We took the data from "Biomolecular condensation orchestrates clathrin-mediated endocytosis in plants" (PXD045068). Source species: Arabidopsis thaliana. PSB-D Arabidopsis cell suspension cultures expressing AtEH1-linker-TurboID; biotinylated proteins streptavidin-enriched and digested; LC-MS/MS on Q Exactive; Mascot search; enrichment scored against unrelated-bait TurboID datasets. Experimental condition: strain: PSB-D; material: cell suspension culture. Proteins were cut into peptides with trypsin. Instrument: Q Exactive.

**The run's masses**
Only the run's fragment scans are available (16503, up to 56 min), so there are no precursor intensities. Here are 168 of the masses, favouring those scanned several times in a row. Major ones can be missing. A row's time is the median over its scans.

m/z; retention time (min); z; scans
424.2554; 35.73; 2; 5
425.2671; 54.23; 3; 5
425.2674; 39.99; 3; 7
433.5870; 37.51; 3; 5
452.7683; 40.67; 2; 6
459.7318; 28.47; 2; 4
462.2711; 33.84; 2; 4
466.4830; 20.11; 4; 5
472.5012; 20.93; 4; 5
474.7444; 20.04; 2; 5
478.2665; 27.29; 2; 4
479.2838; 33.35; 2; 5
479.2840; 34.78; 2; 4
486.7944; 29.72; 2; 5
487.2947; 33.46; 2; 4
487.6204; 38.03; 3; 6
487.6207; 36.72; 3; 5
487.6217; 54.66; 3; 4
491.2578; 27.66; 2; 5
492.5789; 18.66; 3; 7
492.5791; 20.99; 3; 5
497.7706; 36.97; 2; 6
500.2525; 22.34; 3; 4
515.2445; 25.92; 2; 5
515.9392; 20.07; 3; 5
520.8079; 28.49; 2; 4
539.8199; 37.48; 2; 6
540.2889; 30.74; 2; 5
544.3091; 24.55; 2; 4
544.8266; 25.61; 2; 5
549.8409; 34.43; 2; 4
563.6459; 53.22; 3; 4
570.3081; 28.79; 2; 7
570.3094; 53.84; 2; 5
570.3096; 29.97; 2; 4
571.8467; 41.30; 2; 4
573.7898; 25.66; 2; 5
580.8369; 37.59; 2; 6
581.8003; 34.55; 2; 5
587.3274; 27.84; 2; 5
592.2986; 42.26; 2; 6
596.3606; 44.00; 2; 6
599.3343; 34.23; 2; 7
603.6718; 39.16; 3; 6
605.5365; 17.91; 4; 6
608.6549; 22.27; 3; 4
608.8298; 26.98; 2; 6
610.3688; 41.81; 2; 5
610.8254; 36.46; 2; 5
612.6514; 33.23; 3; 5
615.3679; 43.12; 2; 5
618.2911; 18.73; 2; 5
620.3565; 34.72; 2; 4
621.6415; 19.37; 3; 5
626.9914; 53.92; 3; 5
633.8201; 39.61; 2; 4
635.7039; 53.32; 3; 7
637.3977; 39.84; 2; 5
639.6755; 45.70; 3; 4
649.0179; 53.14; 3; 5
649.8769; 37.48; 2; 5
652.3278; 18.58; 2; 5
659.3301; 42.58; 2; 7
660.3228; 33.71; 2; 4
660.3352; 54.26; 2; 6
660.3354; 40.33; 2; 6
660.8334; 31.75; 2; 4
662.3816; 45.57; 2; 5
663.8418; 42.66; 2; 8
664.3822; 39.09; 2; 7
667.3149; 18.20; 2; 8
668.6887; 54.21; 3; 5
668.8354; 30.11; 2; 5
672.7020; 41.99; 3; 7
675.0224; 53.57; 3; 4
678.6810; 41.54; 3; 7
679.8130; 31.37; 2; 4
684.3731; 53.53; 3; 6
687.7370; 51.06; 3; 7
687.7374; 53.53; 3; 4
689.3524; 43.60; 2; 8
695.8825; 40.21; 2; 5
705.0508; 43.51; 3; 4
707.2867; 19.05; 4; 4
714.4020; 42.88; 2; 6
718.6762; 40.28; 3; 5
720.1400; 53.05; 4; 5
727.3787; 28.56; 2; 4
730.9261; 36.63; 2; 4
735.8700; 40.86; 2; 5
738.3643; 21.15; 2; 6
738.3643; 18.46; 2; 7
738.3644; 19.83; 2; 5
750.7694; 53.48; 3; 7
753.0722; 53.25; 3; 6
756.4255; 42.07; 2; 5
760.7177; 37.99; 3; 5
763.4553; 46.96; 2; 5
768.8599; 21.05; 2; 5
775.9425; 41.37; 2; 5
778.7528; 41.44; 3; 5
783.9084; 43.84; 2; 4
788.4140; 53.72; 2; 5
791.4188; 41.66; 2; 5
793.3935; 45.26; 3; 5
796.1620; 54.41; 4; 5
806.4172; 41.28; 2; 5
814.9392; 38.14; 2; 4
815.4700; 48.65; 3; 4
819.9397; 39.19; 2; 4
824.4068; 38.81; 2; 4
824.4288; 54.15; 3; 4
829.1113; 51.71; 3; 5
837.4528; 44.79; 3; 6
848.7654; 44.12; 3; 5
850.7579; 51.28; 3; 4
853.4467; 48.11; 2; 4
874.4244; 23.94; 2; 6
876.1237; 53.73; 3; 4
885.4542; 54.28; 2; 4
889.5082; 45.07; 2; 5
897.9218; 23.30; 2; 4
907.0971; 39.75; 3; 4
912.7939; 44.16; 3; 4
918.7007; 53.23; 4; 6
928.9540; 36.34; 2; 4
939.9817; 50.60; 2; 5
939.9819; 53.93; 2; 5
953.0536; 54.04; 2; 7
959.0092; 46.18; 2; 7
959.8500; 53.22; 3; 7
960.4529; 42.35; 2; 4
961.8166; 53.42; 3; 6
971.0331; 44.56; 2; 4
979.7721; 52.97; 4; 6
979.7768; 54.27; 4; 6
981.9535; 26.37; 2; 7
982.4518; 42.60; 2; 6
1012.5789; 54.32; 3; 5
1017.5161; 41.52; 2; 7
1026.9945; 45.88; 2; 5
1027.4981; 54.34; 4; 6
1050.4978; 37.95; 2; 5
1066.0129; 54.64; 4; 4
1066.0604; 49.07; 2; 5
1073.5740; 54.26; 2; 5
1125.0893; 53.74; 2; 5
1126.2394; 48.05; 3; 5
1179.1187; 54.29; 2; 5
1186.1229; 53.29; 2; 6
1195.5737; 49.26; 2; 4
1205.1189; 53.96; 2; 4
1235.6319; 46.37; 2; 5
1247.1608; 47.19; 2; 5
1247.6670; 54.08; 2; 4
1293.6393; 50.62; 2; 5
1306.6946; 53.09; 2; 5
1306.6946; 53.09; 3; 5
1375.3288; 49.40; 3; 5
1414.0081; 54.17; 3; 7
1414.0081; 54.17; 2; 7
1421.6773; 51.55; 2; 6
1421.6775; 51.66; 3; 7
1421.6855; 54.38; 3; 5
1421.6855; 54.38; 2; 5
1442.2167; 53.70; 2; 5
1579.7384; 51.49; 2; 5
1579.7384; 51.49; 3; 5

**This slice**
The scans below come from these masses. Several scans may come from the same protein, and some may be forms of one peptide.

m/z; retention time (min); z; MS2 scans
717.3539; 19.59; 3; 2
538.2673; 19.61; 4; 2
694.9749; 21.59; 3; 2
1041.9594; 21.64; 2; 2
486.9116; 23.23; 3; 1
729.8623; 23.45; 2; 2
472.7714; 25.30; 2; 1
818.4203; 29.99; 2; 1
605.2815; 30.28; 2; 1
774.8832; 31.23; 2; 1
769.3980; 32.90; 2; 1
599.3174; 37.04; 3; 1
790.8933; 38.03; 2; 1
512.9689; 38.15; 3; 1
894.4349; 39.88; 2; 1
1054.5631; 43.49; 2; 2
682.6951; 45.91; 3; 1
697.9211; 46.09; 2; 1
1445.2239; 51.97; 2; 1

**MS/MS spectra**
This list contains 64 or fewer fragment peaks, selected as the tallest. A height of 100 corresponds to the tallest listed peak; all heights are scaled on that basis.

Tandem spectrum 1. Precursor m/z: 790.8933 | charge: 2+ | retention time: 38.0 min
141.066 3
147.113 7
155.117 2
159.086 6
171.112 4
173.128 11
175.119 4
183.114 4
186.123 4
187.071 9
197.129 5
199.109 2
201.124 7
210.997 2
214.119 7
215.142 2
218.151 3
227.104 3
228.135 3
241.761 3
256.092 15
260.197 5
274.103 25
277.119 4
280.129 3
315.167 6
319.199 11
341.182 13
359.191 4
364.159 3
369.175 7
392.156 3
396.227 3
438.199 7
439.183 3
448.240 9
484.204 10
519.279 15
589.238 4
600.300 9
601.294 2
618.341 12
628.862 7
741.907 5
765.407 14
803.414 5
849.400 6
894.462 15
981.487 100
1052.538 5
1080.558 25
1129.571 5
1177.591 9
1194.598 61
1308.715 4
Best match: ADSINVSEFVAETAK (confidence 0.99)
From: Uncharacterized protein T6L1.21 (T6L1.21, Q9CAA2)
Peaks accounted for:
141.066 3 unknown
147.113 7 y1
155.117 2 unknown
159.086 6 unknown
171.112 4 internal VA
173.128 11 unknown
175.119 4 unknown
183.114 4 unknown
186.123 4 internal NV-CO
187.071 9 b2
197.129 5 unknown
199.109 2 unknown
201.124 7 y2-NH3
210.997 2 unknown
214.119 7 internal NV
215.142 2 unknown
218.151 3 y2
227.104 3 unknown
228.135 3 internal IN
241.761 3 unknown
256.092 15 b3-H2O
260.197 5 unknown
274.103 25 b3
277.119 4 internal EF
280.129 3 unknown
315.167 6 internal SIN
319.199 11 y3
341.182 13 unknown
359.191 4 unknown
364.159 3 unknown
369.175 7 b4-H2O
392.156 3 unknown
396.227 3 unknown
438.199 7 unknown
439.183 3 unknown
448.240 9 y4
484.204 10 b5-NH3
519.279 15 y5
589.238 4 unknown
600.300 9 b6
601.294 2 unknown
618.341 12 y6
628.862 7 unknown
741.907 5 unknown
765.407 14 y7
803.414 5 unknown
849.400 6 unknown
894.462 15 y8
981.487 100 y9
1052.538 5 unknown
1080.558 25 y10
1129.571 5 unknown
1177.591 9 unknown
1194.598 61 y11
1308.715 4 unknown

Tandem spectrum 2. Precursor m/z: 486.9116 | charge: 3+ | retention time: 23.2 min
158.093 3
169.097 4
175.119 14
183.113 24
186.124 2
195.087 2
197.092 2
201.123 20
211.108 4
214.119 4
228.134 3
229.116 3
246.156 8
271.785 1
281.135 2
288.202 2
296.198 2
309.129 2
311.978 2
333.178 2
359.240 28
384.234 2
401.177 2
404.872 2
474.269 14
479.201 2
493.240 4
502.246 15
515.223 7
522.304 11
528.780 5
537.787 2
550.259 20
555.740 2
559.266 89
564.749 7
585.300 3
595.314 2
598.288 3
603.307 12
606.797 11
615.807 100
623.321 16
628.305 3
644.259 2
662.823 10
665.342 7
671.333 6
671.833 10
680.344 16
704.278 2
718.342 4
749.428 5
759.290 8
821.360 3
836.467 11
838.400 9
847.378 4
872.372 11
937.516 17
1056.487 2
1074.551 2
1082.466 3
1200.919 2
Best match: EVINREDEDIAR (confidence 0.99)
From: Plant UBX domain-containing protein 9 (PUX9, Q4V3D3)
Peaks accounted for:
158.093 3 y1-NH3
169.097 4 unknown
175.119 14 y1
183.113 24 unknown
186.124 2 unknown
195.087 2 unknown
197.092 2 unknown
201.123 20 a2
211.108 4 b2-H2O
214.119 4 unknown
228.134 3 internal IN
229.116 3 b2
246.156 8 y2
271.785 1 unknown
281.135 2 unknown
288.202 2 unknown
296.198 2 unknown
309.129 2 unknown
311.978 2 unknown
333.178 2 unknown
359.240 28 y3
384.234 2 internal INR
401.177 2 internal RED
404.872 2 unknown
474.269 14 y4
479.201 2 unknown
493.240 4 b8^2
502.246 15 y8^2
515.223 7 internal NRED
522.304 11 unknown
528.780 5 unknown
537.787 2 unknown
550.259 20 y9-H2O^2
555.740 2 unknown
559.266 89 y9^2
564.749 7 unknown
585.300 3 y5-H2O
595.314 2 b5-NH3
598.288 3 b10-H2O^2
603.307 12 y5
606.797 11 y10-H2O^2
615.807 100 y10^2
623.321 16 unknown
628.305 3 unknown
644.259 2 unknown
662.823 10 unknown
665.342 7 y11^2
671.333 6 unknown
671.833 10 unknown
680.344 16 unknown
704.278 2 unknown
718.342 4 y6
749.428 5 unknown
759.290 8 unknown
821.360 3 unknown
836.467 11 unknown
838.400 9 b7-H2O
847.378 4 y7
872.372 11 unknown
937.516 17 unknown
1056.487 2 unknown
1074.551 2 unknown
1082.466 3 b9-H2O
1200.919 2 unknown

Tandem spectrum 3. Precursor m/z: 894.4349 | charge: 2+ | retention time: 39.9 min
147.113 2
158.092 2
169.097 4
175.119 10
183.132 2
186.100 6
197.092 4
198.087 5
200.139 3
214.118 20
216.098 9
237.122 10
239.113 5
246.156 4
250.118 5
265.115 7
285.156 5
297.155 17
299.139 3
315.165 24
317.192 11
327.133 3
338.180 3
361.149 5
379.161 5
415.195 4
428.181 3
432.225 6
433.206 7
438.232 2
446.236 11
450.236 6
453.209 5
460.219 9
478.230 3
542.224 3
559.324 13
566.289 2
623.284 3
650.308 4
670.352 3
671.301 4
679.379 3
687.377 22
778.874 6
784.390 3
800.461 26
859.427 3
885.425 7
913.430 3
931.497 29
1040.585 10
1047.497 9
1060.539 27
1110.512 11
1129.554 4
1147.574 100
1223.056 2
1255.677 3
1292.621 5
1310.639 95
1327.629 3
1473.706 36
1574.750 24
Best match: VNTYYSEMLQLEAAR (confidence 0.99)
From: COP1-interacting protein-like protein (At1g72410, F4IDB4)
Peaks accounted for:
147.113 2 unknown
158.092 2 y1-NH3
169.097 4 unknown
175.119 10 y1
183.132 2 unknown
186.100 6 unknown
197.092 4 b2-NH3
198.087 5 internal NT-H2O
200.139 3 unknown
214.118 20 b2
216.098 9 internal NT
237.122 10 unknown
239.113 5 unknown
246.156 4 y2
250.118 5 unknown
265.115 7 unknown
285.156 5 unknown
297.155 17 b3-H2O
299.139 3 internal YY-CO
315.165 24 b3
317.192 11 y3
327.133 3 internal YY
338.180 3 unknown
361.149 5 internal NTY-H2O
379.161 5 internal NTY
415.195 4 unknown
428.181 3 internal TYY
432.225 6 unknown
433.206 7 unknown
438.232 2 unknown
446.236 11 y4
450.236 6 a4
453.209 5 unknown
460.219 9 b4-H2O
478.230 3 b4
542.224 3 internal NTYY
559.324 13 y5
566.289 2 unknown
623.284 3 b5-H2O
650.308 4 unknown
670.352 3 y6-NH3
671.301 4 unknown
679.379 3 unknown
687.377 22 y6
778.874 6 y13-H2O^2
784.390 3 unknown
800.461 26 y7
859.427 3 unknown
885.425 7 parent-H2O^2
913.430 3 unknown
931.497 29 y8
1040.585 10 unknown
1047.497 9 unknown
1060.539 27 y9
1110.512 11 unknown
1129.554 4 unknown
1147.574 100 y10
1223.056 2 unknown
1255.677 3 unknown
1292.621 5 y11-H2O
1310.639 95 y11
1327.629 3 unknown
1473.706 36 y12
1574.750 24 y13

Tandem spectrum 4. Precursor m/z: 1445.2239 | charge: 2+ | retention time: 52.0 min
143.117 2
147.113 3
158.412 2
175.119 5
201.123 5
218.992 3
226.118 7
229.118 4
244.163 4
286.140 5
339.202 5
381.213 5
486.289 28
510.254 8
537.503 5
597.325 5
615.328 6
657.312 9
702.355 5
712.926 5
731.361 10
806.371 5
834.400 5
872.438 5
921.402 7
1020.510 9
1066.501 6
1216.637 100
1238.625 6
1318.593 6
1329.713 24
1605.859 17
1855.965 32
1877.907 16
Best match: EVGIEFMDLYSYLIPVYEIEPLEK (confidence 0.99)
From: Pre-mRNA-processing-splicing factor 8A (PRP8A, Q9SSD2)
Peaks accounted for:
143.117 2 unknown
147.113 3 y1
158.412 2 unknown
175.119 5 unknown
201.123 5 a2
218.992 3 unknown
226.118 7 unknown
229.118 4 b2
244.163 4 unknown
286.140 5 b3
339.202 5 unknown
381.213 5 b4-H2O
486.289 28 y4
510.254 8 b5-H2O
537.503 5 unknown
597.325 5 y5-H2O
615.328 6 y5
657.312 9 b6-H2O
702.355 5 unknown
712.926 5 unknown
731.361 10 internal PVYEIE
806.371 5 b7
834.400 5 unknown
872.438 5 unknown
921.402 7 b8
1020.510 9 y8
1066.501 6 unknown
1216.637 100 y10
1238.625 6 unknown
1318.593 6 unknown
1329.713 24 y11
1605.859 17 y13
1855.965 32 y15
1877.907 16 unknown

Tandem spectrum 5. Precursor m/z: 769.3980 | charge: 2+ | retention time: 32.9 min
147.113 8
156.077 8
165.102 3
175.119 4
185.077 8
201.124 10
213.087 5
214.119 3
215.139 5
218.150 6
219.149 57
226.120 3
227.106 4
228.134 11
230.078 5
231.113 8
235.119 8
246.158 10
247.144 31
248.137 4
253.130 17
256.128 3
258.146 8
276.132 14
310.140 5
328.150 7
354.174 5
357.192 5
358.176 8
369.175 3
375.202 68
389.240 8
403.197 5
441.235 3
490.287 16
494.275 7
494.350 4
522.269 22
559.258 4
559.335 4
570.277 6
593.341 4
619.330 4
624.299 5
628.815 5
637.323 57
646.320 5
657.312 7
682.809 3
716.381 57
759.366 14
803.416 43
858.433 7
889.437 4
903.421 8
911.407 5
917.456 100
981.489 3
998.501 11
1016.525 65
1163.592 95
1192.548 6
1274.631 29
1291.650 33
Best match: FVQFVNSPETLEK (confidence 0.99)
From: COP1-interacting protein-like protein (At1g72410, F4IDB4)
Peaks accounted for:
147.113 8 y1
156.077 8 unknown
165.102 3 unknown
175.119 4 unknown
185.077 8 unknown
201.124 10 unknown
213.087 5 unknown
214.119 3 internal VN
215.139 5 internal TL
218.150 6 unknown
219.149 57 a2
226.120 3 unknown
227.106 4 unknown
228.134 11 internal VQ
230.078 5 unknown
231.113 8 unknown
235.119 8 unknown
246.158 10 unknown
247.144 31 b2
248.137 4 internal QF-CO
253.130 17 unknown
256.128 3 unknown
258.146 8 y2-H2O
276.132 14 internal QF
310.140 5 internal PET-H2O
328.150 7 internal PET
354.174 5 unknown
357.192 5 b3-H2O
358.176 8 b3-NH3
369.175 3 unknown
375.202 68 b3
389.240 8 y3
403.197 5 unknown
441.235 3 internal PETL
490.287 16 y4
494.275 7 a4
494.350 4 unknown
522.269 22 b4
559.258 4 unknown
559.335 4 unknown
570.277 6 internal PETLE
593.341 4 unknown
619.330 4 y5
624.299 5 unknown
628.815 5 unknown
637.323 57 y11-H2O^2
646.320 5 unknown
657.312 7 unknown
682.809 3 unknown
716.381 57 y6
759.366 14 unknown
803.416 43 y7
858.433 7 unknown
889.437 4 unknown
903.421 8 unknown
911.407 5 unknown
917.456 100 y8
981.489 3 unknown
998.501 11 unknown
1016.525 65 y9
1163.592 95 y10
1192.548 6 unknown
1274.631 29 y11-NH3
1291.650 33 y11

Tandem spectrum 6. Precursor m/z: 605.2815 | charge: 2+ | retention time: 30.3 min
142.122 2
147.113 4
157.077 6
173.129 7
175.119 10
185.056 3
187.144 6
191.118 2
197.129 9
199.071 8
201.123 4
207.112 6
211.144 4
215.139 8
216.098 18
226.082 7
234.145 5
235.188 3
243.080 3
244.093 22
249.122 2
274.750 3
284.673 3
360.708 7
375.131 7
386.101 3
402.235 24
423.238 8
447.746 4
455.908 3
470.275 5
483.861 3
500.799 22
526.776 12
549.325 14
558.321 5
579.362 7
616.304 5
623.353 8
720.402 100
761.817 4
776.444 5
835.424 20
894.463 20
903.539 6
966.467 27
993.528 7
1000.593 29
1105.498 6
Best match: NEMDPSLTFR (confidence 0.99)
From: Succinate dehydrogenase [ubiquinone] iron-sulfur subunit 1, mitochondrial (SDH2-1, Q8LBZ7) (or a close relative)
Peaks accounted for:
142.122 2 unknown
147.113 4 unknown
157.077 6 unknown
173.129 7 internal SL-CO
175.119 10 y1
185.056 3 unknown
187.144 6 internal LT-CO
191.118 2 unknown
197.129 9 internal LT-H2O
199.071 8 unknown
201.123 4 internal SL
207.112 6 unknown
211.144 4 unknown
215.139 8 internal LT
216.098 18 a2
226.082 7 b2-H2O
234.145 5 unknown
235.188 3 unknown
243.080 3 unknown
244.093 22 b2
249.122 2 internal TF
274.750 3 unknown
284.673 3 unknown
360.708 7 y6^2
375.131 7 b3
386.101 3 unknown
402.235 24 unknown
423.238 8 y3
447.746 4 unknown
455.908 3 unknown
470.275 5 unknown
483.861 3 unknown
500.799 22 unknown
526.776 12 unknown
549.325 14 unknown
558.321 5 unknown
579.362 7 unknown
616.304 5 unknown
623.353 8 y5
720.402 100 y6
761.817 4 unknown
776.444 5 unknown
835.424 20 y7
894.463 20 unknown
903.539 6 unknown
966.467 27 y8
993.528 7 unknown
1000.593 29 unknown
1105.498 6 unknown

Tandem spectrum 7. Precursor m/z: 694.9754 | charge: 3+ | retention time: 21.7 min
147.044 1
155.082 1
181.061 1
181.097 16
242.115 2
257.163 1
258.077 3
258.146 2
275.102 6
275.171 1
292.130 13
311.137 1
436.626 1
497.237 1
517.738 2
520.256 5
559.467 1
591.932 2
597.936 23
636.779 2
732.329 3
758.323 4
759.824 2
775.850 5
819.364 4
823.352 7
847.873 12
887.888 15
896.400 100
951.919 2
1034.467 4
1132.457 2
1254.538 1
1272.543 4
Best match: YQPGSSSVQDNREDMNQK (confidence 0.90)
From: Plant UBX domain-containing protein 9 (PUX9, Q4V3D3)
Peaks accounted for:
147.044 1 unknown
155.082 1 internal PG
181.061 1 unknown
181.097 16 unknown
242.115 2 internal PGS
257.163 1 y2-H2O
258.077 3 unknown
258.146 2 y2-NH3
275.102 6 b2-NH3
275.171 1 y2
292.130 13 b2
311.137 1 unknown
436.626 1 unknown
497.237 1 unknown
517.738 2 y8^2
520.256 5 y4
559.467 1 unknown
591.932 2 unknown
597.936 23 y16^3
636.779 2 unknown
732.329 3 y12^2
758.323 4 unknown
759.824 2 unknown
775.850 5 y13^2
819.364 4 y14^2
823.352 7 unknown
847.873 12 unknown
887.888 15 y16-NH3^2
896.400 100 y16^2
951.919 2 y17-NH3^2
1034.467 4 y8
1132.457 2 unknown
1254.538 1 unknown
1272.543 4 unknown

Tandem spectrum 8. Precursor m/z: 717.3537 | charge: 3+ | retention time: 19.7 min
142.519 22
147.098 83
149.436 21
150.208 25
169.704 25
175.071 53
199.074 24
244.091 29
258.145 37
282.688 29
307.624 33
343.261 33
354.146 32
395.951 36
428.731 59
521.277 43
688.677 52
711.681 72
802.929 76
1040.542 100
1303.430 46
Best match: SSENQVAHKEPSHSIAATEK (confidence 0.60)
From: COP1-interacting protein-like protein (At1g72410, F4IDB4), if the peptide is right
Peaks accounted for:
142.519 22 unknown
147.098 83 unknown
149.436 21 unknown
150.208 25 unknown
169.704 25 unknown
175.071 53 b2
199.074 24 unknown
244.091 29 internal EN
258.145 37 y2-H2O
282.688 29 unknown
307.624 33 unknown
343.261 33 unknown
354.146 32 unknown
395.951 36 unknown
428.731 59 y8^2
521.277 43 unknown
688.677 52 unknown
711.681 72 parent-NH3^3
802.929 76 y15^2
1040.542 100 y10
1303.430 46 unknown

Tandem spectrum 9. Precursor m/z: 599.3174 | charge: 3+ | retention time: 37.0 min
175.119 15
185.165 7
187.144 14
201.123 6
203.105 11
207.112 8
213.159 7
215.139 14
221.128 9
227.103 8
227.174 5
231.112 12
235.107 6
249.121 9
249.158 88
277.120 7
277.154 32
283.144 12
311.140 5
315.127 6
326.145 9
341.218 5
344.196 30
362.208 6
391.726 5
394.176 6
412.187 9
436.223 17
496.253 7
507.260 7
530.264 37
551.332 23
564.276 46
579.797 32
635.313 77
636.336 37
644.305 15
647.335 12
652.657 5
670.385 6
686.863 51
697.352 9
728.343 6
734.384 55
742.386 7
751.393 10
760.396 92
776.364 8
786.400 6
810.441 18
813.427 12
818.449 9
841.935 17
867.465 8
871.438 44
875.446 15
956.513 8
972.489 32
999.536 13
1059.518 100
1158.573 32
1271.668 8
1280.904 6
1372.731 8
Best match: IYFTLVSTHVAPYER (confidence 0.99)
From: Uncharacterized protein T6L1.21 (T6L1.21, Q9CAA2)
Peaks accounted for:
175.119 15 y1
185.165 7 internal LV-CO
187.144 14 internal TL-CO
201.123 6 unknown
203.105 11 unknown
207.112 8 unknown
213.159 7 internal LV
215.139 14 internal TL
221.128 9 internal FT-CO
227.103 8 unknown
227.174 5 unknown
231.112 12 internal FT-H2O
235.107 6 unknown
249.121 9 internal FT
249.158 88 a2
277.120 7 unknown
277.154 32 b2
283.144 12 internal YF-CO
311.140 5 internal YF
315.127 6 unknown
326.145 9 internal STH
341.218 5 unknown
344.196 30 internal FTL-H2O
362.208 6 internal FTL
391.726 5 unknown
394.176 6 internal YFT-H2O
412.187 9 internal YFT
436.223 17 y7^2
496.253 7 unknown
507.260 7 b4-H2O
530.264 37 y9^2
551.332 23 unknown
564.276 46 y4
579.797 32 y10^2
635.313 77 y5
636.336 37 y11^2
644.305 15 unknown
647.335 12 unknown
652.657 5 unknown
670.385 6 unknown
686.863 51 y12^2
697.352 9 unknown
728.343 6 unknown
734.384 55 y6
742.386 7 unknown
751.393 10 y13-H2O^2
760.396 92 y13^2
776.364 8 unknown
786.400 6 unknown
810.441 18 unknown
813.427 12 unknown
818.449 9 unknown
841.935 17 y14^2
867.465 8 unknown
871.438 44 y7
875.446 15 unknown
956.513 8 unknown
972.489 32 y8
999.536 13 unknown
1059.518 100 y9
1158.573 32 unknown
1271.668 8 y11
1280.904 6 unknown
1372.731 8 unknown

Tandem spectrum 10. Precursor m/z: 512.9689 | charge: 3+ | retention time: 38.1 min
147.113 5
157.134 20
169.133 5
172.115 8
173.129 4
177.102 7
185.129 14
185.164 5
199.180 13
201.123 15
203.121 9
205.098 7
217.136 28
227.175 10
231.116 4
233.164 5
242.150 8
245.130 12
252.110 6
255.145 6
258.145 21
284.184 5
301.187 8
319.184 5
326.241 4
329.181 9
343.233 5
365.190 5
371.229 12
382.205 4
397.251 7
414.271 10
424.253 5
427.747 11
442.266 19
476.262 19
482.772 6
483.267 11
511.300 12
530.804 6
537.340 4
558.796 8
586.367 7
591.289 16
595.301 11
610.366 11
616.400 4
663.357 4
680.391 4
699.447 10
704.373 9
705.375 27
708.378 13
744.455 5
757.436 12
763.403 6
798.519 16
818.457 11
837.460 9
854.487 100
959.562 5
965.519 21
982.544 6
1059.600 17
Best match: LASGLIQPFVNHLK (confidence 0.99)
From: COP1-interacting protein-like protein (At1g72410, F4IDB4)
Peaks accounted for:
147.113 5 y1
157.134 20 a2
169.133 5 unknown
172.115 8 unknown
173.129 4 unknown
177.102 7 unknown
185.129 14 b2
185.164 5 unknown
199.180 13 unknown
201.123 15 unknown
203.121 9 unknown
205.098 7 unknown
217.136 28 unknown
227.175 10 unknown
231.116 4 unknown
233.164 5 unknown
242.150 8 unknown
245.130 12 unknown
252.110 6 unknown
255.145 6 unknown
258.145 21 internal SGL
284.184 5 unknown
301.187 8 a4
319.184 5 unknown
326.241 4 unknown
329.181 9 b4
343.233 5 unknown
365.190 5 internal NHL
371.229 12 internal SGLI
382.205 4 unknown
397.251 7 y3
414.271 10 a5
424.253 5 b5-H2O
427.747 11 y7^2
442.266 19 b5
476.262 19 unknown
482.772 6 unknown
483.267 11 y8-NH3^2
511.300 12 y4
530.804 6 unknown
537.340 4 b6-H2O
558.796 8 unknown
586.367 7 unknown
591.289 16 unknown
595.301 11 internal PFVNH
610.366 11 y5
616.400 4 unknown
663.357 4 unknown
680.391 4 unknown
699.447 10 unknown
704.373 9 unknown
705.375 27 unknown
708.378 13 internal PFVNHL
744.455 5 unknown
757.436 12 y6
763.403 6 unknown
798.519 16 unknown
818.457 11 unknown
837.460 9 y7-NH3
854.487 100 y7
959.562 5 unknown
965.519 21 y8-NH3
982.544 6 y8
1059.600 17 unknown

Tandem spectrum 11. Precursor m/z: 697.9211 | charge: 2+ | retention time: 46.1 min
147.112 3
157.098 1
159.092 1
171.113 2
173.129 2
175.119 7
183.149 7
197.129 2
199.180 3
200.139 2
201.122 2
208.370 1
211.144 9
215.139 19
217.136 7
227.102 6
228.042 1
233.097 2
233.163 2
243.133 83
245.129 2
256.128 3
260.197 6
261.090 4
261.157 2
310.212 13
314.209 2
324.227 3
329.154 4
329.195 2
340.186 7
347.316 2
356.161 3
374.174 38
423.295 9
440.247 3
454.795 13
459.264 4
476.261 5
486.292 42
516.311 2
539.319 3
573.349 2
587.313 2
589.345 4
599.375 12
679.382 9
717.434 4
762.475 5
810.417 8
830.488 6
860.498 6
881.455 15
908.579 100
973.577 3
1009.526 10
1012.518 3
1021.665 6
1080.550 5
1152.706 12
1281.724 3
Best match: IEMLPIVLPELK (confidence 0.99)
From: Uncharacterized protein At2g39910 (At2g39910, Q8GXP4)
Peaks accounted for:
147.112 3 y1
157.098 1 unknown
159.092 1 unknown
171.113 2 unknown
173.129 2 unknown
175.119 7 unknown
183.149 7 internal LP-CO
197.129 2 unknown
199.180 3 unknown
200.139 2 unknown
201.122 2 unknown
208.370 1 unknown
211.144 9 internal LP
215.139 19 a2
217.136 7 internal ML-CO
227.102 6 internal PE
228.042 1 unknown
233.097 2 unknown
233.163 2 unknown
243.133 83 b2
245.129 2 internal ML
256.128 3 unknown
260.197 6 y2
261.090 4 internal EM
261.157 2 unknown
310.212 13 internal PIV
314.209 2 unknown
324.227 3 internal LPI
329.154 4 unknown
329.195 2 unknown
340.186 7 internal LPE
347.316 2 unknown
356.161 3 b3-H2O
374.174 38 b3
423.295 9 internal LPIV
440.247 3 unknown
454.795 13 y8^2
459.264 4 unknown
476.261 5 unknown
486.292 42 y4
516.311 2 unknown
539.319 3 unknown
573.349 2 unknown
587.313 2 unknown
589.345 4 unknown
599.375 12 y5
679.382 9 b6-H2O
717.434 4 unknown
762.475 5 unknown
810.417 8 unknown
830.488 6 unknown
860.498 6 unknown
881.455 15 unknown
908.579 100 y8
973.577 3 unknown
1009.526 10 unknown
1012.518 3 unknown
1021.665 6 y9
1080.550 5 unknown
1152.706 12 y10
1281.724 3 unknown
Likely also present: VSGPVVVADGMAGAAMYELVR, charge 3, m/z 698.02; its peaks: y1 at 175.119 | b5 at 440.247 | y4 at 516.311 | b6 at 539.319 | y6 at 810.417 | y7 at 881.455 | y10 at 1080.550

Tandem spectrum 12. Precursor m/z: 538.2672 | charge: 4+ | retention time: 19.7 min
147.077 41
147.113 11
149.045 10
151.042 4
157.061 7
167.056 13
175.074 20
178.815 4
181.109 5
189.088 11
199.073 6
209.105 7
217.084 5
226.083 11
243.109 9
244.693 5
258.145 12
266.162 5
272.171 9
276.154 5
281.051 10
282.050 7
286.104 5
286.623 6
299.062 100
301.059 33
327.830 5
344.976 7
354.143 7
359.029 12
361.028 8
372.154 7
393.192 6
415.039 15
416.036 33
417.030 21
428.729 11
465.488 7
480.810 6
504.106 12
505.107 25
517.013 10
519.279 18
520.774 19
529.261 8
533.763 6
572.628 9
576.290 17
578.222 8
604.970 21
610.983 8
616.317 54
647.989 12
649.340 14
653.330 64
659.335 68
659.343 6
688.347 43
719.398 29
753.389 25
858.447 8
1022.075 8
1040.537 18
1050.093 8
Best match: SSENQVAHKEPSHSIAATEK (confidence 0.99)
From: COP1-interacting protein-like protein (At1g72410, F4IDB4)
Peaks accounted for:
147.077 41 a2
147.113 11 y1
149.045 10 unknown
151.042 4 unknown
157.061 7 b2-H2O
167.056 13 unknown
175.074 20 b2
178.815 4 unknown
181.109 5 internal AH-CO
189.088 11 internal SE-CO
199.073 6 internal SE-H2O
209.105 7 internal AH
217.084 5 internal SE
226.083 11 unknown
243.109 9 internal NQ
244.693 5 unknown
258.145 12 y2-H2O
266.162 5 internal HK
272.171 9 unknown
276.154 5 y2
281.051 10 unknown
282.050 7 unknown
286.104 5 b3-H2O
286.623 6 unknown
299.062 100 unknown
301.059 33 unknown
327.830 5 b9^3
344.976 7 unknown
354.143 7 internal ENQ-H2O
359.029 12 unknown
361.028 8 unknown
372.154 7 internal ENQ
393.192 6 unknown
415.039 15 unknown
416.036 33 unknown
417.030 21 unknown
428.729 11 y8^2
465.488 7 unknown
480.810 6 unknown
504.106 12 unknown
505.107 25 unknown
517.013 10 unknown
519.279 18 y5
520.774 19 y10^2
529.261 8 unknown
533.763 6 parent-H2O^4
572.628 9 unknown
576.290 17 y11-H2O^2
578.222 8 unknown
604.970 21 unknown
610.983 8 unknown
616.317 54 y17^3
647.989 12 unknown
649.340 14 y12^2
653.330 64 unknown
659.335 68 y18^3
659.343 6 unknown
688.347 43 y19^3
719.398 29 y7
753.389 25 y14^2
858.447 8 y16-NH3^2
1022.075 8 unknown
1040.537 18 y10
1050.093 8 unknown

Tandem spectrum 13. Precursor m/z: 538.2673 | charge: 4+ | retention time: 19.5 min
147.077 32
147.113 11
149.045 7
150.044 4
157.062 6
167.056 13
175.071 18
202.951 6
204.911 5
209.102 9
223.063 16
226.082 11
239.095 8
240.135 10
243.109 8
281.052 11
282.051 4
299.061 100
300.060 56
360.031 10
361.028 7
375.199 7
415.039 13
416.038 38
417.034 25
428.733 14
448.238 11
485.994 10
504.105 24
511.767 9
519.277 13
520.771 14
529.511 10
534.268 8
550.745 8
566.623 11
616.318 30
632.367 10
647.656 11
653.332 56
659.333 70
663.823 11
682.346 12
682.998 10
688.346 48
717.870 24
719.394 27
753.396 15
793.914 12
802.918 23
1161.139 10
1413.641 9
The same precursor as scan 12 and at about the same time. Shared peaks include scan 12's y5, y7, y8^2, y10^2, y14^2, y17^3, y18^3 and y19^3.
Best match: SSENQVAHKEPSHSIAATEK (confidence 0.99)
From: COP1-interacting protein-like protein (At1g72410, F4IDB4)
Peaks accounted for:
147.077 32 a2
147.113 11 y1
149.045 7 unknown
150.044 4 unknown
157.062 6 b2-H2O
167.056 13 unknown
175.071 18 b2
202.951 6 unknown
204.911 5 unknown
209.102 9 internal AH
223.063 16 unknown
226.082 11 unknown
239.095 8 unknown
240.135 10 unknown
243.109 8 internal NQ
281.052 11 unknown
282.051 4 unknown
299.061 100 unknown
300.060 56 unknown
360.031 10 unknown
361.028 7 unknown
375.199 7 unknown
415.039 13 unknown
416.038 38 unknown
417.034 25 unknown
428.733 14 y8^2
448.238 11 y4
485.994 10 unknown
504.105 24 unknown
511.767 9 y10-H2O^2
519.277 13 y5
520.771 14 y10^2
529.511 10 unknown
534.268 8 unknown
550.745 8 unknown
566.623 11 unknown
616.318 30 y17^3
632.367 10 y6
647.656 11 unknown
653.332 56 unknown
659.333 70 y18^3
663.823 11 unknown
682.346 12 unknown
682.998 10 unknown
688.346 48 y19^3
717.870 24 y13^2
719.394 27 y7
753.396 15 y14^2
793.914 12 y15-H2O^2
802.918 23 y15^2
1161.139 10 unknown
1413.641 9 b13-H2O

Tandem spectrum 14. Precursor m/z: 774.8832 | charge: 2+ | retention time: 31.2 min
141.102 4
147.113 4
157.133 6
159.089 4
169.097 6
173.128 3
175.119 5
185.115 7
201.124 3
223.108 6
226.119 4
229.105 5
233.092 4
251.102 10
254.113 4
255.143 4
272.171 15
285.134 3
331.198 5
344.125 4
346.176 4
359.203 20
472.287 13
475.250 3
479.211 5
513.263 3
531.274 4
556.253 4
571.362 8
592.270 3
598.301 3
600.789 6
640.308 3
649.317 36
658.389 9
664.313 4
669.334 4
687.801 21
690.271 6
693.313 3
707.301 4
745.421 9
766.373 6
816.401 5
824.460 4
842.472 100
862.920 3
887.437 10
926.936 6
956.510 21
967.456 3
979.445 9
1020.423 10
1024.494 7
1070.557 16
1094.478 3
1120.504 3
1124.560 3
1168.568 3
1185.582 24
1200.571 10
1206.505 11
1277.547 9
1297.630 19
Best match: YSLDNNPSSVLSPR (confidence 0.99)
From: Plant UBX domain-containing protein 9 (PUX9, Q4V3D3)
Peaks accounted for:
141.102 4 unknown
147.113 4 unknown
157.133 6 unknown
159.089 4 unknown
169.097 6 unknown
173.128 3 internal SL-CO
175.119 5 y1
185.115 7 unknown
201.124 3 internal SL
223.108 6 a2
226.119 4 unknown
229.105 5 unknown
233.092 4 b2-H2O
251.102 10 b2
254.113 4 unknown
255.143 4 y2-NH3
272.171 15 y2
285.134 3 unknown
331.198 5 unknown
344.125 4 unknown
346.176 4 b3-H2O
359.203 20 y3
472.287 13 y4
475.250 3 unknown
479.211 5 b4
513.263 3 unknown
531.274 4 unknown
556.253 4 unknown
571.362 8 unknown
592.270 3 unknown
598.301 3 unknown
600.789 6 unknown
640.308 3 unknown
649.317 36 unknown
658.389 9 y6
664.313 4 unknown
669.334 4 unknown
687.801 21 unknown
690.271 6 b6-NH3
693.313 3 unknown
707.301 4 b6
745.421 9 y7
766.373 6 parent-NH3^2
816.401 5 unknown
824.460 4 y8-H2O
842.472 100 y8
862.920 3 unknown
887.437 10 unknown
926.936 6 unknown
956.510 21 y9
967.456 3 unknown
979.445 9 unknown
1020.423 10 unknown
1024.494 7 unknown
1070.557 16 y10
1094.478 3 unknown
1120.504 3 unknown
1124.560 3 unknown
1168.568 3 y11-NH3
1185.582 24 y11
1200.571 10 unknown
1206.505 11 unknown
1277.547 9 unknown
1297.630 19 unknown

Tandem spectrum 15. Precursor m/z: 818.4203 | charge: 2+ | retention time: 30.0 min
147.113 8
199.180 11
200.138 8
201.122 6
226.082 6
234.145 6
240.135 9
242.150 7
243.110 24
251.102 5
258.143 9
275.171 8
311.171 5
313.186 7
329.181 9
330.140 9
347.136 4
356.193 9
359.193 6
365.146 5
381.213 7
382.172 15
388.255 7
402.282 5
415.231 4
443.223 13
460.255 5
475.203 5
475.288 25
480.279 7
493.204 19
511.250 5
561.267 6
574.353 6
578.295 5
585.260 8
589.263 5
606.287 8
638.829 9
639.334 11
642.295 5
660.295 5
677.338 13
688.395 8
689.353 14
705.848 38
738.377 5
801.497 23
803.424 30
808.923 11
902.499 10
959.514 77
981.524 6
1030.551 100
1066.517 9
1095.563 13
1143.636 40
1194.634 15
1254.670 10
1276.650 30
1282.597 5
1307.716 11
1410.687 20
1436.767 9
Best match: YSNQLAGVDNVSLQK (confidence 0.99)
From: COP1-interacting protein-like protein (At1g72410, F4IDB4)
Peaks accounted for:
147.113 8 y1
199.180 11 unknown
200.138 8 unknown
201.122 6 internal SL
226.082 6 unknown
234.145 6 unknown
240.135 9 unknown
242.150 7 internal QL
243.110 24 internal NQ
251.102 5 b2
258.143 9 y2-NH3
275.171 8 y2
311.171 5 internal SLQ-H2O
313.186 7 internal QLA
329.181 9 internal SLQ
330.140 9 internal SNQ
347.136 4 b3-H2O
356.193 9 internal NQL
359.193 6 unknown
365.146 5 b3
381.213 7 unknown
382.172 15 unknown
388.255 7 y3
402.282 5 unknown
415.231 4 unknown
443.223 13 internal SNQL
460.255 5 unknown
475.203 5 unknown
475.288 25 y4
480.279 7 unknown
493.204 19 b4
511.250 5 unknown
561.267 6 unknown
574.353 6 y5
578.295 5 a5
585.260 8 unknown
589.263 5 b5-NH3
606.287 8 b5
638.829 9 unknown
639.334 11 unknown
642.295 5 unknown
660.295 5 b6-NH3
677.338 13 unknown
688.395 8 y6
689.353 14 unknown
705.848 38 unknown
738.377 5 unknown
801.497 23 unknown
803.424 30 y7
808.923 11 unknown
902.499 10 y8
959.514 77 y9
981.524 6 unknown
1030.551 100 y10
1066.517 9 unknown
1095.563 13 unknown
1143.636 40 y11
1194.634 15 unknown
1254.670 10 y12-NH3
1276.650 30 unknown
1282.597 5 unknown
1307.716 11 unknown
1410.687 20 unknown
1436.767 9 unknown

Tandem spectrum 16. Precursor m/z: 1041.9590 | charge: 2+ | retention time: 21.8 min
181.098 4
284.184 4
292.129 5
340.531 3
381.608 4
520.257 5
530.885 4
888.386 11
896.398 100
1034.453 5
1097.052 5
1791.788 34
Same neutral mass as scan 7, at another charge and at about the same time. Shared peaks include that scan's b2, y4 and y16^2.
Best match: YQPGSSSVQDNREDMNQK (confidence 0.60)
From: Plant UBX domain-containing protein 9 (PUX9, Q4V3D3), if the peptide is right
Peaks accounted for:
181.098 4 unknown
284.184 4 unknown
292.129 5 b2
340.531 3 unknown
381.608 4 unknown
520.257 5 y4
530.885 4 unknown
888.386 11 unknown
896.398 100 y16^2
1034.453 5 unknown
1097.052 5 unknown
1791.788 34 y16

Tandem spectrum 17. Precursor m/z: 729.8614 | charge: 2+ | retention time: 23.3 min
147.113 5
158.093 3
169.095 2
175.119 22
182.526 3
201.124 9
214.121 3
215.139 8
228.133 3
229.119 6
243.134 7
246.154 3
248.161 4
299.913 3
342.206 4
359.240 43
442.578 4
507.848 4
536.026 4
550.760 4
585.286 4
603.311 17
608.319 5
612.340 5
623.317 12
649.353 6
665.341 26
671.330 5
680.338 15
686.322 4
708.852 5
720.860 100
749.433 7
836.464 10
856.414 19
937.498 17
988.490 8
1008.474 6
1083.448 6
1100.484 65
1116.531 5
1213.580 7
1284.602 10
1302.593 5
The same neutral mass as scan 2, in a different charge state and at about the same time. Shared peaks include that scan's b2, y1, y2, y3, y5 and y11^2.
Best match: EVINREDEDIAR (confidence 0.99)
From: Plant UBX domain-containing protein 9 (PUX9, Q4V3D3)
Peaks accounted for:
147.113 5 unknown
158.093 3 y1-NH3
169.095 2 unknown
175.119 22 y1
182.526 3 unknown
201.124 9 a2
214.121 3 unknown
215.139 8 unknown
228.133 3 internal IN
229.119 6 b2
243.134 7 unknown
246.154 3 y2
248.161 4 unknown
299.913 3 unknown
342.206 4 b3
359.240 43 y3
442.578 4 unknown
507.848 4 unknown
536.026 4 unknown
550.760 4 y9-NH3^2
585.286 4 unknown
603.311 17 y5
608.319 5 unknown
612.340 5 b5
623.317 12 unknown
649.353 6 unknown
665.341 26 y11^2
671.330 5 unknown
680.338 15 unknown
686.322 4 unknown
708.852 5 unknown
720.860 100 parent-H2O^2
749.433 7 unknown
836.464 10 unknown
856.414 19 b7
937.498 17 unknown
988.490 8 unknown
1008.474 6 unknown
1083.448 6 b9-NH3
1100.484 65 b9
1116.531 5 unknown
1213.580 7 b10
1284.602 10 b11
1302.593 5 unknown

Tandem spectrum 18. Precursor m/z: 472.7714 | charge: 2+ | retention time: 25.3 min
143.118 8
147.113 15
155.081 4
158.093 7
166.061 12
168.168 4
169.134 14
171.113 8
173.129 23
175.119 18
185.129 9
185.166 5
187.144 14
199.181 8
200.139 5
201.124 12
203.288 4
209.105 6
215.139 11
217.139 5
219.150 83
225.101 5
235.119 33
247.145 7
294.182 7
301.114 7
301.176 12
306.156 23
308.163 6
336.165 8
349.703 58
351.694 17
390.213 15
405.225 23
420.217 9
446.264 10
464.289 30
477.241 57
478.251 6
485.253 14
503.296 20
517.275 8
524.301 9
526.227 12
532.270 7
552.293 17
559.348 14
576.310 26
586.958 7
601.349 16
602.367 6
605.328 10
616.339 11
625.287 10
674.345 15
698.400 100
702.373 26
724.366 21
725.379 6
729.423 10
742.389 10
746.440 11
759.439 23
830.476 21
Best match: FVPHAVFK (confidence 0.99)
From: Pre-mRNA-processing-splicing factor 8A (PRP8A, Q9SSD2) (or a close relative)
Peaks accounted for:
143.118 8 unknown
147.113 15 y1
155.081 4 unknown
158.093 7 unknown
166.061 12 unknown
168.168 4 unknown
169.134 14 unknown
171.113 8 unknown
173.129 23 unknown
175.119 18 unknown
185.129 9 unknown
185.166 5 unknown
187.144 14 unknown
199.181 8 unknown
200.139 5 unknown
201.124 12 unknown
203.288 4 unknown
209.105 6 unknown
215.139 11 unknown
217.139 5 unknown
219.150 83 a2
225.101 5 unknown
235.119 33 unknown
247.145 7 b2
294.182 7 y2
301.114 7 unknown
301.176 12 y5^2
306.156 23 internal PHA
308.163 6 unknown
336.165 8 unknown
349.703 58 y6^2
351.694 17 unknown
390.213 15 unknown
405.225 23 internal VPHA
420.217 9 unknown
446.264 10 unknown
464.289 30 y4
477.241 57 unknown
478.251 6 unknown
485.253 14 unknown
503.296 20 unknown
517.275 8 unknown
524.301 9 a5
526.227 12 unknown
532.270 7 unknown
552.293 17 b5
559.348 14 unknown
576.310 26 unknown
586.958 7 unknown
601.349 16 y5
602.367 6 unknown
605.328 10 unknown
616.339 11 unknown
625.287 10 unknown
674.345 15 unknown
698.400 100 y6
702.373 26 unknown
724.366 21 unknown
725.379 6 unknown
729.423 10 unknown
742.389 10 unknown
746.440 11 unknown
759.439 23 unknown
830.476 21 unknown
Likely also present: SSVHDVVLVGGSTR, charge 3, m/z 471.59; its peaks: y1 at 175.119 | y5 at 477.241 | b5 at 526.227 | y6 at 576.310 | b7 at 724.366

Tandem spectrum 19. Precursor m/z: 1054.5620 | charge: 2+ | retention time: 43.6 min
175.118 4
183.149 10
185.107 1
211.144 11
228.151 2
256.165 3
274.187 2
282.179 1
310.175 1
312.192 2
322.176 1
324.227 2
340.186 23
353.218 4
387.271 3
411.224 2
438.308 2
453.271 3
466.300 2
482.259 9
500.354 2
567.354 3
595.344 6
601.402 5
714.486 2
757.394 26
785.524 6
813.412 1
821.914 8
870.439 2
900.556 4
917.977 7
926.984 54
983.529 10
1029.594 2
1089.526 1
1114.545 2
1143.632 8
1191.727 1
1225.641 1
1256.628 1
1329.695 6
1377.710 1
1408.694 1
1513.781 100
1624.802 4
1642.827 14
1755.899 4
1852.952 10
Best match: AALPIEPSGENEDAITLLVR (confidence 0.99)
From: Plant UBX domain-containing protein 9 (PUX9, Q4V3D3)
Peaks accounted for:
175.118 4 y1
183.149 10 internal LP-CO
185.107 1 unknown
211.144 11 internal LP
228.151 2 unknown
256.165 3 b3
274.187 2 y2
282.179 1 internal ALP
310.175 1 unknown
312.192 2 unknown
322.176 1 internal PIE-H2O
324.227 2 internal LPI
340.186 23 internal PIE
353.218 4 b4
387.271 3 y3
411.224 2 unknown
438.308 2 a5
453.271 3 internal LPIE
466.300 2 b5
482.259 9 unknown
500.354 2 y4
567.354 3 unknown
595.344 6 b6
601.402 5 y5
714.486 2 y6
757.394 26 y14^2
785.524 6 y7
813.412 1 unknown
821.914 8 y15^2
870.439 2 unknown
900.556 4 y8
917.977 7 y17-H2O^2
926.984 54 y17^2
983.529 10 y18^2
1029.594 2 y9
1089.526 1 unknown
1114.545 2 unknown
1143.632 8 y10
1191.727 1 unknown
1225.641 1 unknown
1256.628 1 unknown
1329.695 6 y12
1377.710 1 unknown
1408.694 1 unknown
1513.781 100 y14
1624.802 4 y15-H2O
1642.827 14 y15
1755.899 4 y16
1852.952 10 y17

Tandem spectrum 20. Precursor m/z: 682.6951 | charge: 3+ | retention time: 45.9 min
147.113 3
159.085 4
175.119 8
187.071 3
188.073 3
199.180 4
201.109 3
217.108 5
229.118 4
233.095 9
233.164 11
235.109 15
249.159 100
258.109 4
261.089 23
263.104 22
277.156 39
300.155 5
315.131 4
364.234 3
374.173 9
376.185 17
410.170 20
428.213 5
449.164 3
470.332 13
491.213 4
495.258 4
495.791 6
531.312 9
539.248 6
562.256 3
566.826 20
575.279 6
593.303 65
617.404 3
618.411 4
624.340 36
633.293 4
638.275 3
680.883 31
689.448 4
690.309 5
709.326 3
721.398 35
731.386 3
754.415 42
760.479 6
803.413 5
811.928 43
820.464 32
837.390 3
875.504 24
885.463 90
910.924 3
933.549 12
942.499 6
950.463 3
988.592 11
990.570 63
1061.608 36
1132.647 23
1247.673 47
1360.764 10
Best match: YLFDFIDAAGLVKPGTYR (confidence 0.99)
From: Plant UBX domain-containing protein 9 (PUX9, Q4V3D3)
Peaks accounted for:
147.113 3 unknown
159.085 4 unknown
175.119 8 y1
187.071 3 internal DA
188.073 3 unknown
199.180 4 unknown
201.109 3 unknown
217.108 5 unknown
229.118 4 internal ID
233.095 9 unknown
233.164 11 unknown
235.109 15 internal FD-CO
249.159 100 a2
258.109 4 internal DAA
261.089 23 unknown
263.104 22 internal FD
277.156 39 b2
300.155 5 internal IDA
315.131 4 internal DAAG
364.234 3 unknown
374.173 9 unknown
376.185 17 internal LFD
410.170 20 internal FDF
428.213 5 unknown
449.164 3 unknown
470.332 13 unknown
491.213 4 internal DFID
495.258 4 unknown
495.791 6 y9^2
531.312 9 y10^2
539.248 6 b4
562.256 3 unknown
566.826 20 y11^2
575.279 6 unknown
593.303 65 y5
617.404 3 unknown
618.411 4 unknown
624.340 36 y12^2
633.293 4 unknown
638.275 3 unknown
680.883 31 y13^2
689.448 4 unknown
690.309 5 unknown
709.326 3 unknown
721.398 35 y6
731.386 3 unknown
754.415 42 y14^2
760.479 6 unknown
803.413 5 y15-NH3^2
811.928 43 y15^2
820.464 32 y7
837.390 3 unknown
875.504 24 unknown
885.463 90 y16^2
910.924 3 unknown
933.549 12 y8
942.499 6 unknown
950.463 3 unknown
988.592 11 unknown
990.570 63 y9
1061.608 36 y10
1132.647 23 y11
1247.673 47 y12
1360.764 10 y13

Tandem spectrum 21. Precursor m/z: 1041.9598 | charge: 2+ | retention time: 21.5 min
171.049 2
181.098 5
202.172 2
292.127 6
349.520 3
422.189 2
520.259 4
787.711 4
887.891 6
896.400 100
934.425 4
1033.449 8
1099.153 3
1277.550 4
Same neutral mass as scan 7, in a different charge state and at about the same time. Shared peaks include that scan's b2, y4 and y16^2.
Best match: YQPGSSSVQDNREDMNQK (confidence 0.60)
From: Plant UBX domain-containing protein 9 (PUX9, Q4V3D3), if the peptide is right
Peaks accounted for:
171.049 2 unknown
181.098 5 unknown
202.172 2 unknown
292.127 6 b2
349.520 3 unknown
422.189 2 unknown
520.259 4 y4
787.711 4 unknown
887.891 6 y16-NH3^2
896.400 100 y16^2
934.425 4 b9
1033.449 8 parent-NH3^2
1099.153 3 unknown
1277.550 4 y10

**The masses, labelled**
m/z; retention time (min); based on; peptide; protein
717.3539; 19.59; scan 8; SSENQVAHKEPSHSIAATEK (uncertain); COP1-interacting protein-like protein (F4IDB4), if the peptide is right
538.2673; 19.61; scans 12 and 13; SSENQVAHKEPSHSIAATEK; COP1-interacting protein-like protein (F4IDB4)
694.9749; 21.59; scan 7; YQPGSSSVQDNREDMNQK; PUX9
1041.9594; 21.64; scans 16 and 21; YQPGSSSVQDNREDMNQK (uncertain); PUX9, if the peptide is right
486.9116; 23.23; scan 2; EVINREDEDIAR; PUX9
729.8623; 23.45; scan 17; EVINREDEDIAR; PUX9
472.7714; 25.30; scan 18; FVPHAVFK; PRP8A (or a close relative)
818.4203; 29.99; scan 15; YSNQLAGVDNVSLQK; COP1-interacting protein-like protein (F4IDB4)
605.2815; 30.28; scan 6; NEMDPSLTFR; SDH2-1 (or a close relative)
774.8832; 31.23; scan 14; YSLDNNPSSVLSPR; PUX9
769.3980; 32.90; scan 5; FVQFVNSPETLEK; COP1-interacting protein-like protein (F4IDB4)
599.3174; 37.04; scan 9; IYFTLVSTHVAPYER; T6L1.21
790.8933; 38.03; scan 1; ADSINVSEFVAETAK; T6L1.21
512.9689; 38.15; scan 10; LASGLIQPFVNHLK; COP1-interacting protein-like protein (F4IDB4)
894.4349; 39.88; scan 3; VNTYYSEMLQLEAAR; COP1-interacting protein-like protein (F4IDB4)
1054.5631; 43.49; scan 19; AALPIEPSGENEDAITLLVR; PUX9
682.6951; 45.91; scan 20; YLFDFIDAAGLVKPGTYR; PUX9
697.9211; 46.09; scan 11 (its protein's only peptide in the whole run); IEMLPIVLPELK; At2g39910 (rests on one peptide)
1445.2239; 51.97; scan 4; EVGIEFMDLYSYLIPVYEIEPLEK; PRP8A

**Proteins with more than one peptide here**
- Scans 1 and 9: 2 peptides of Uncharacterized protein T6L1.21 (T6L1.21, Q9CAA2). These scans cover residues 53-67 and 221-235 of its 320 residues.
- Scans 2, 7, 14, 17, 19 and 20: 5 peptides of Plant UBX domain-containing protein 9 (PUX9, Q4V3D3). These scans cover residues 213-238, 281-298, 377-396 and 415-432 of its 469 residues. Scans 16 and 21 may belong here too.
- Scans 3, 5, 10, 12, 13 and 15: 5 peptides of COP1-interacting protein-like protein (At1g72410, F4IDB4). These scans cover residues 34-47, 80-107, 204-218 and 597-616 of its 1163 residues. Scan 8 may belong here too.
- Scans 4 and 18: 2 peptides of Pre-mRNA-processing-splicing factor 8A (PRP8A, Q9SSD2). These scans cover residues 118-125 and 916-939 of its 2359 residues. 1 of the peptides could also come from a close relative.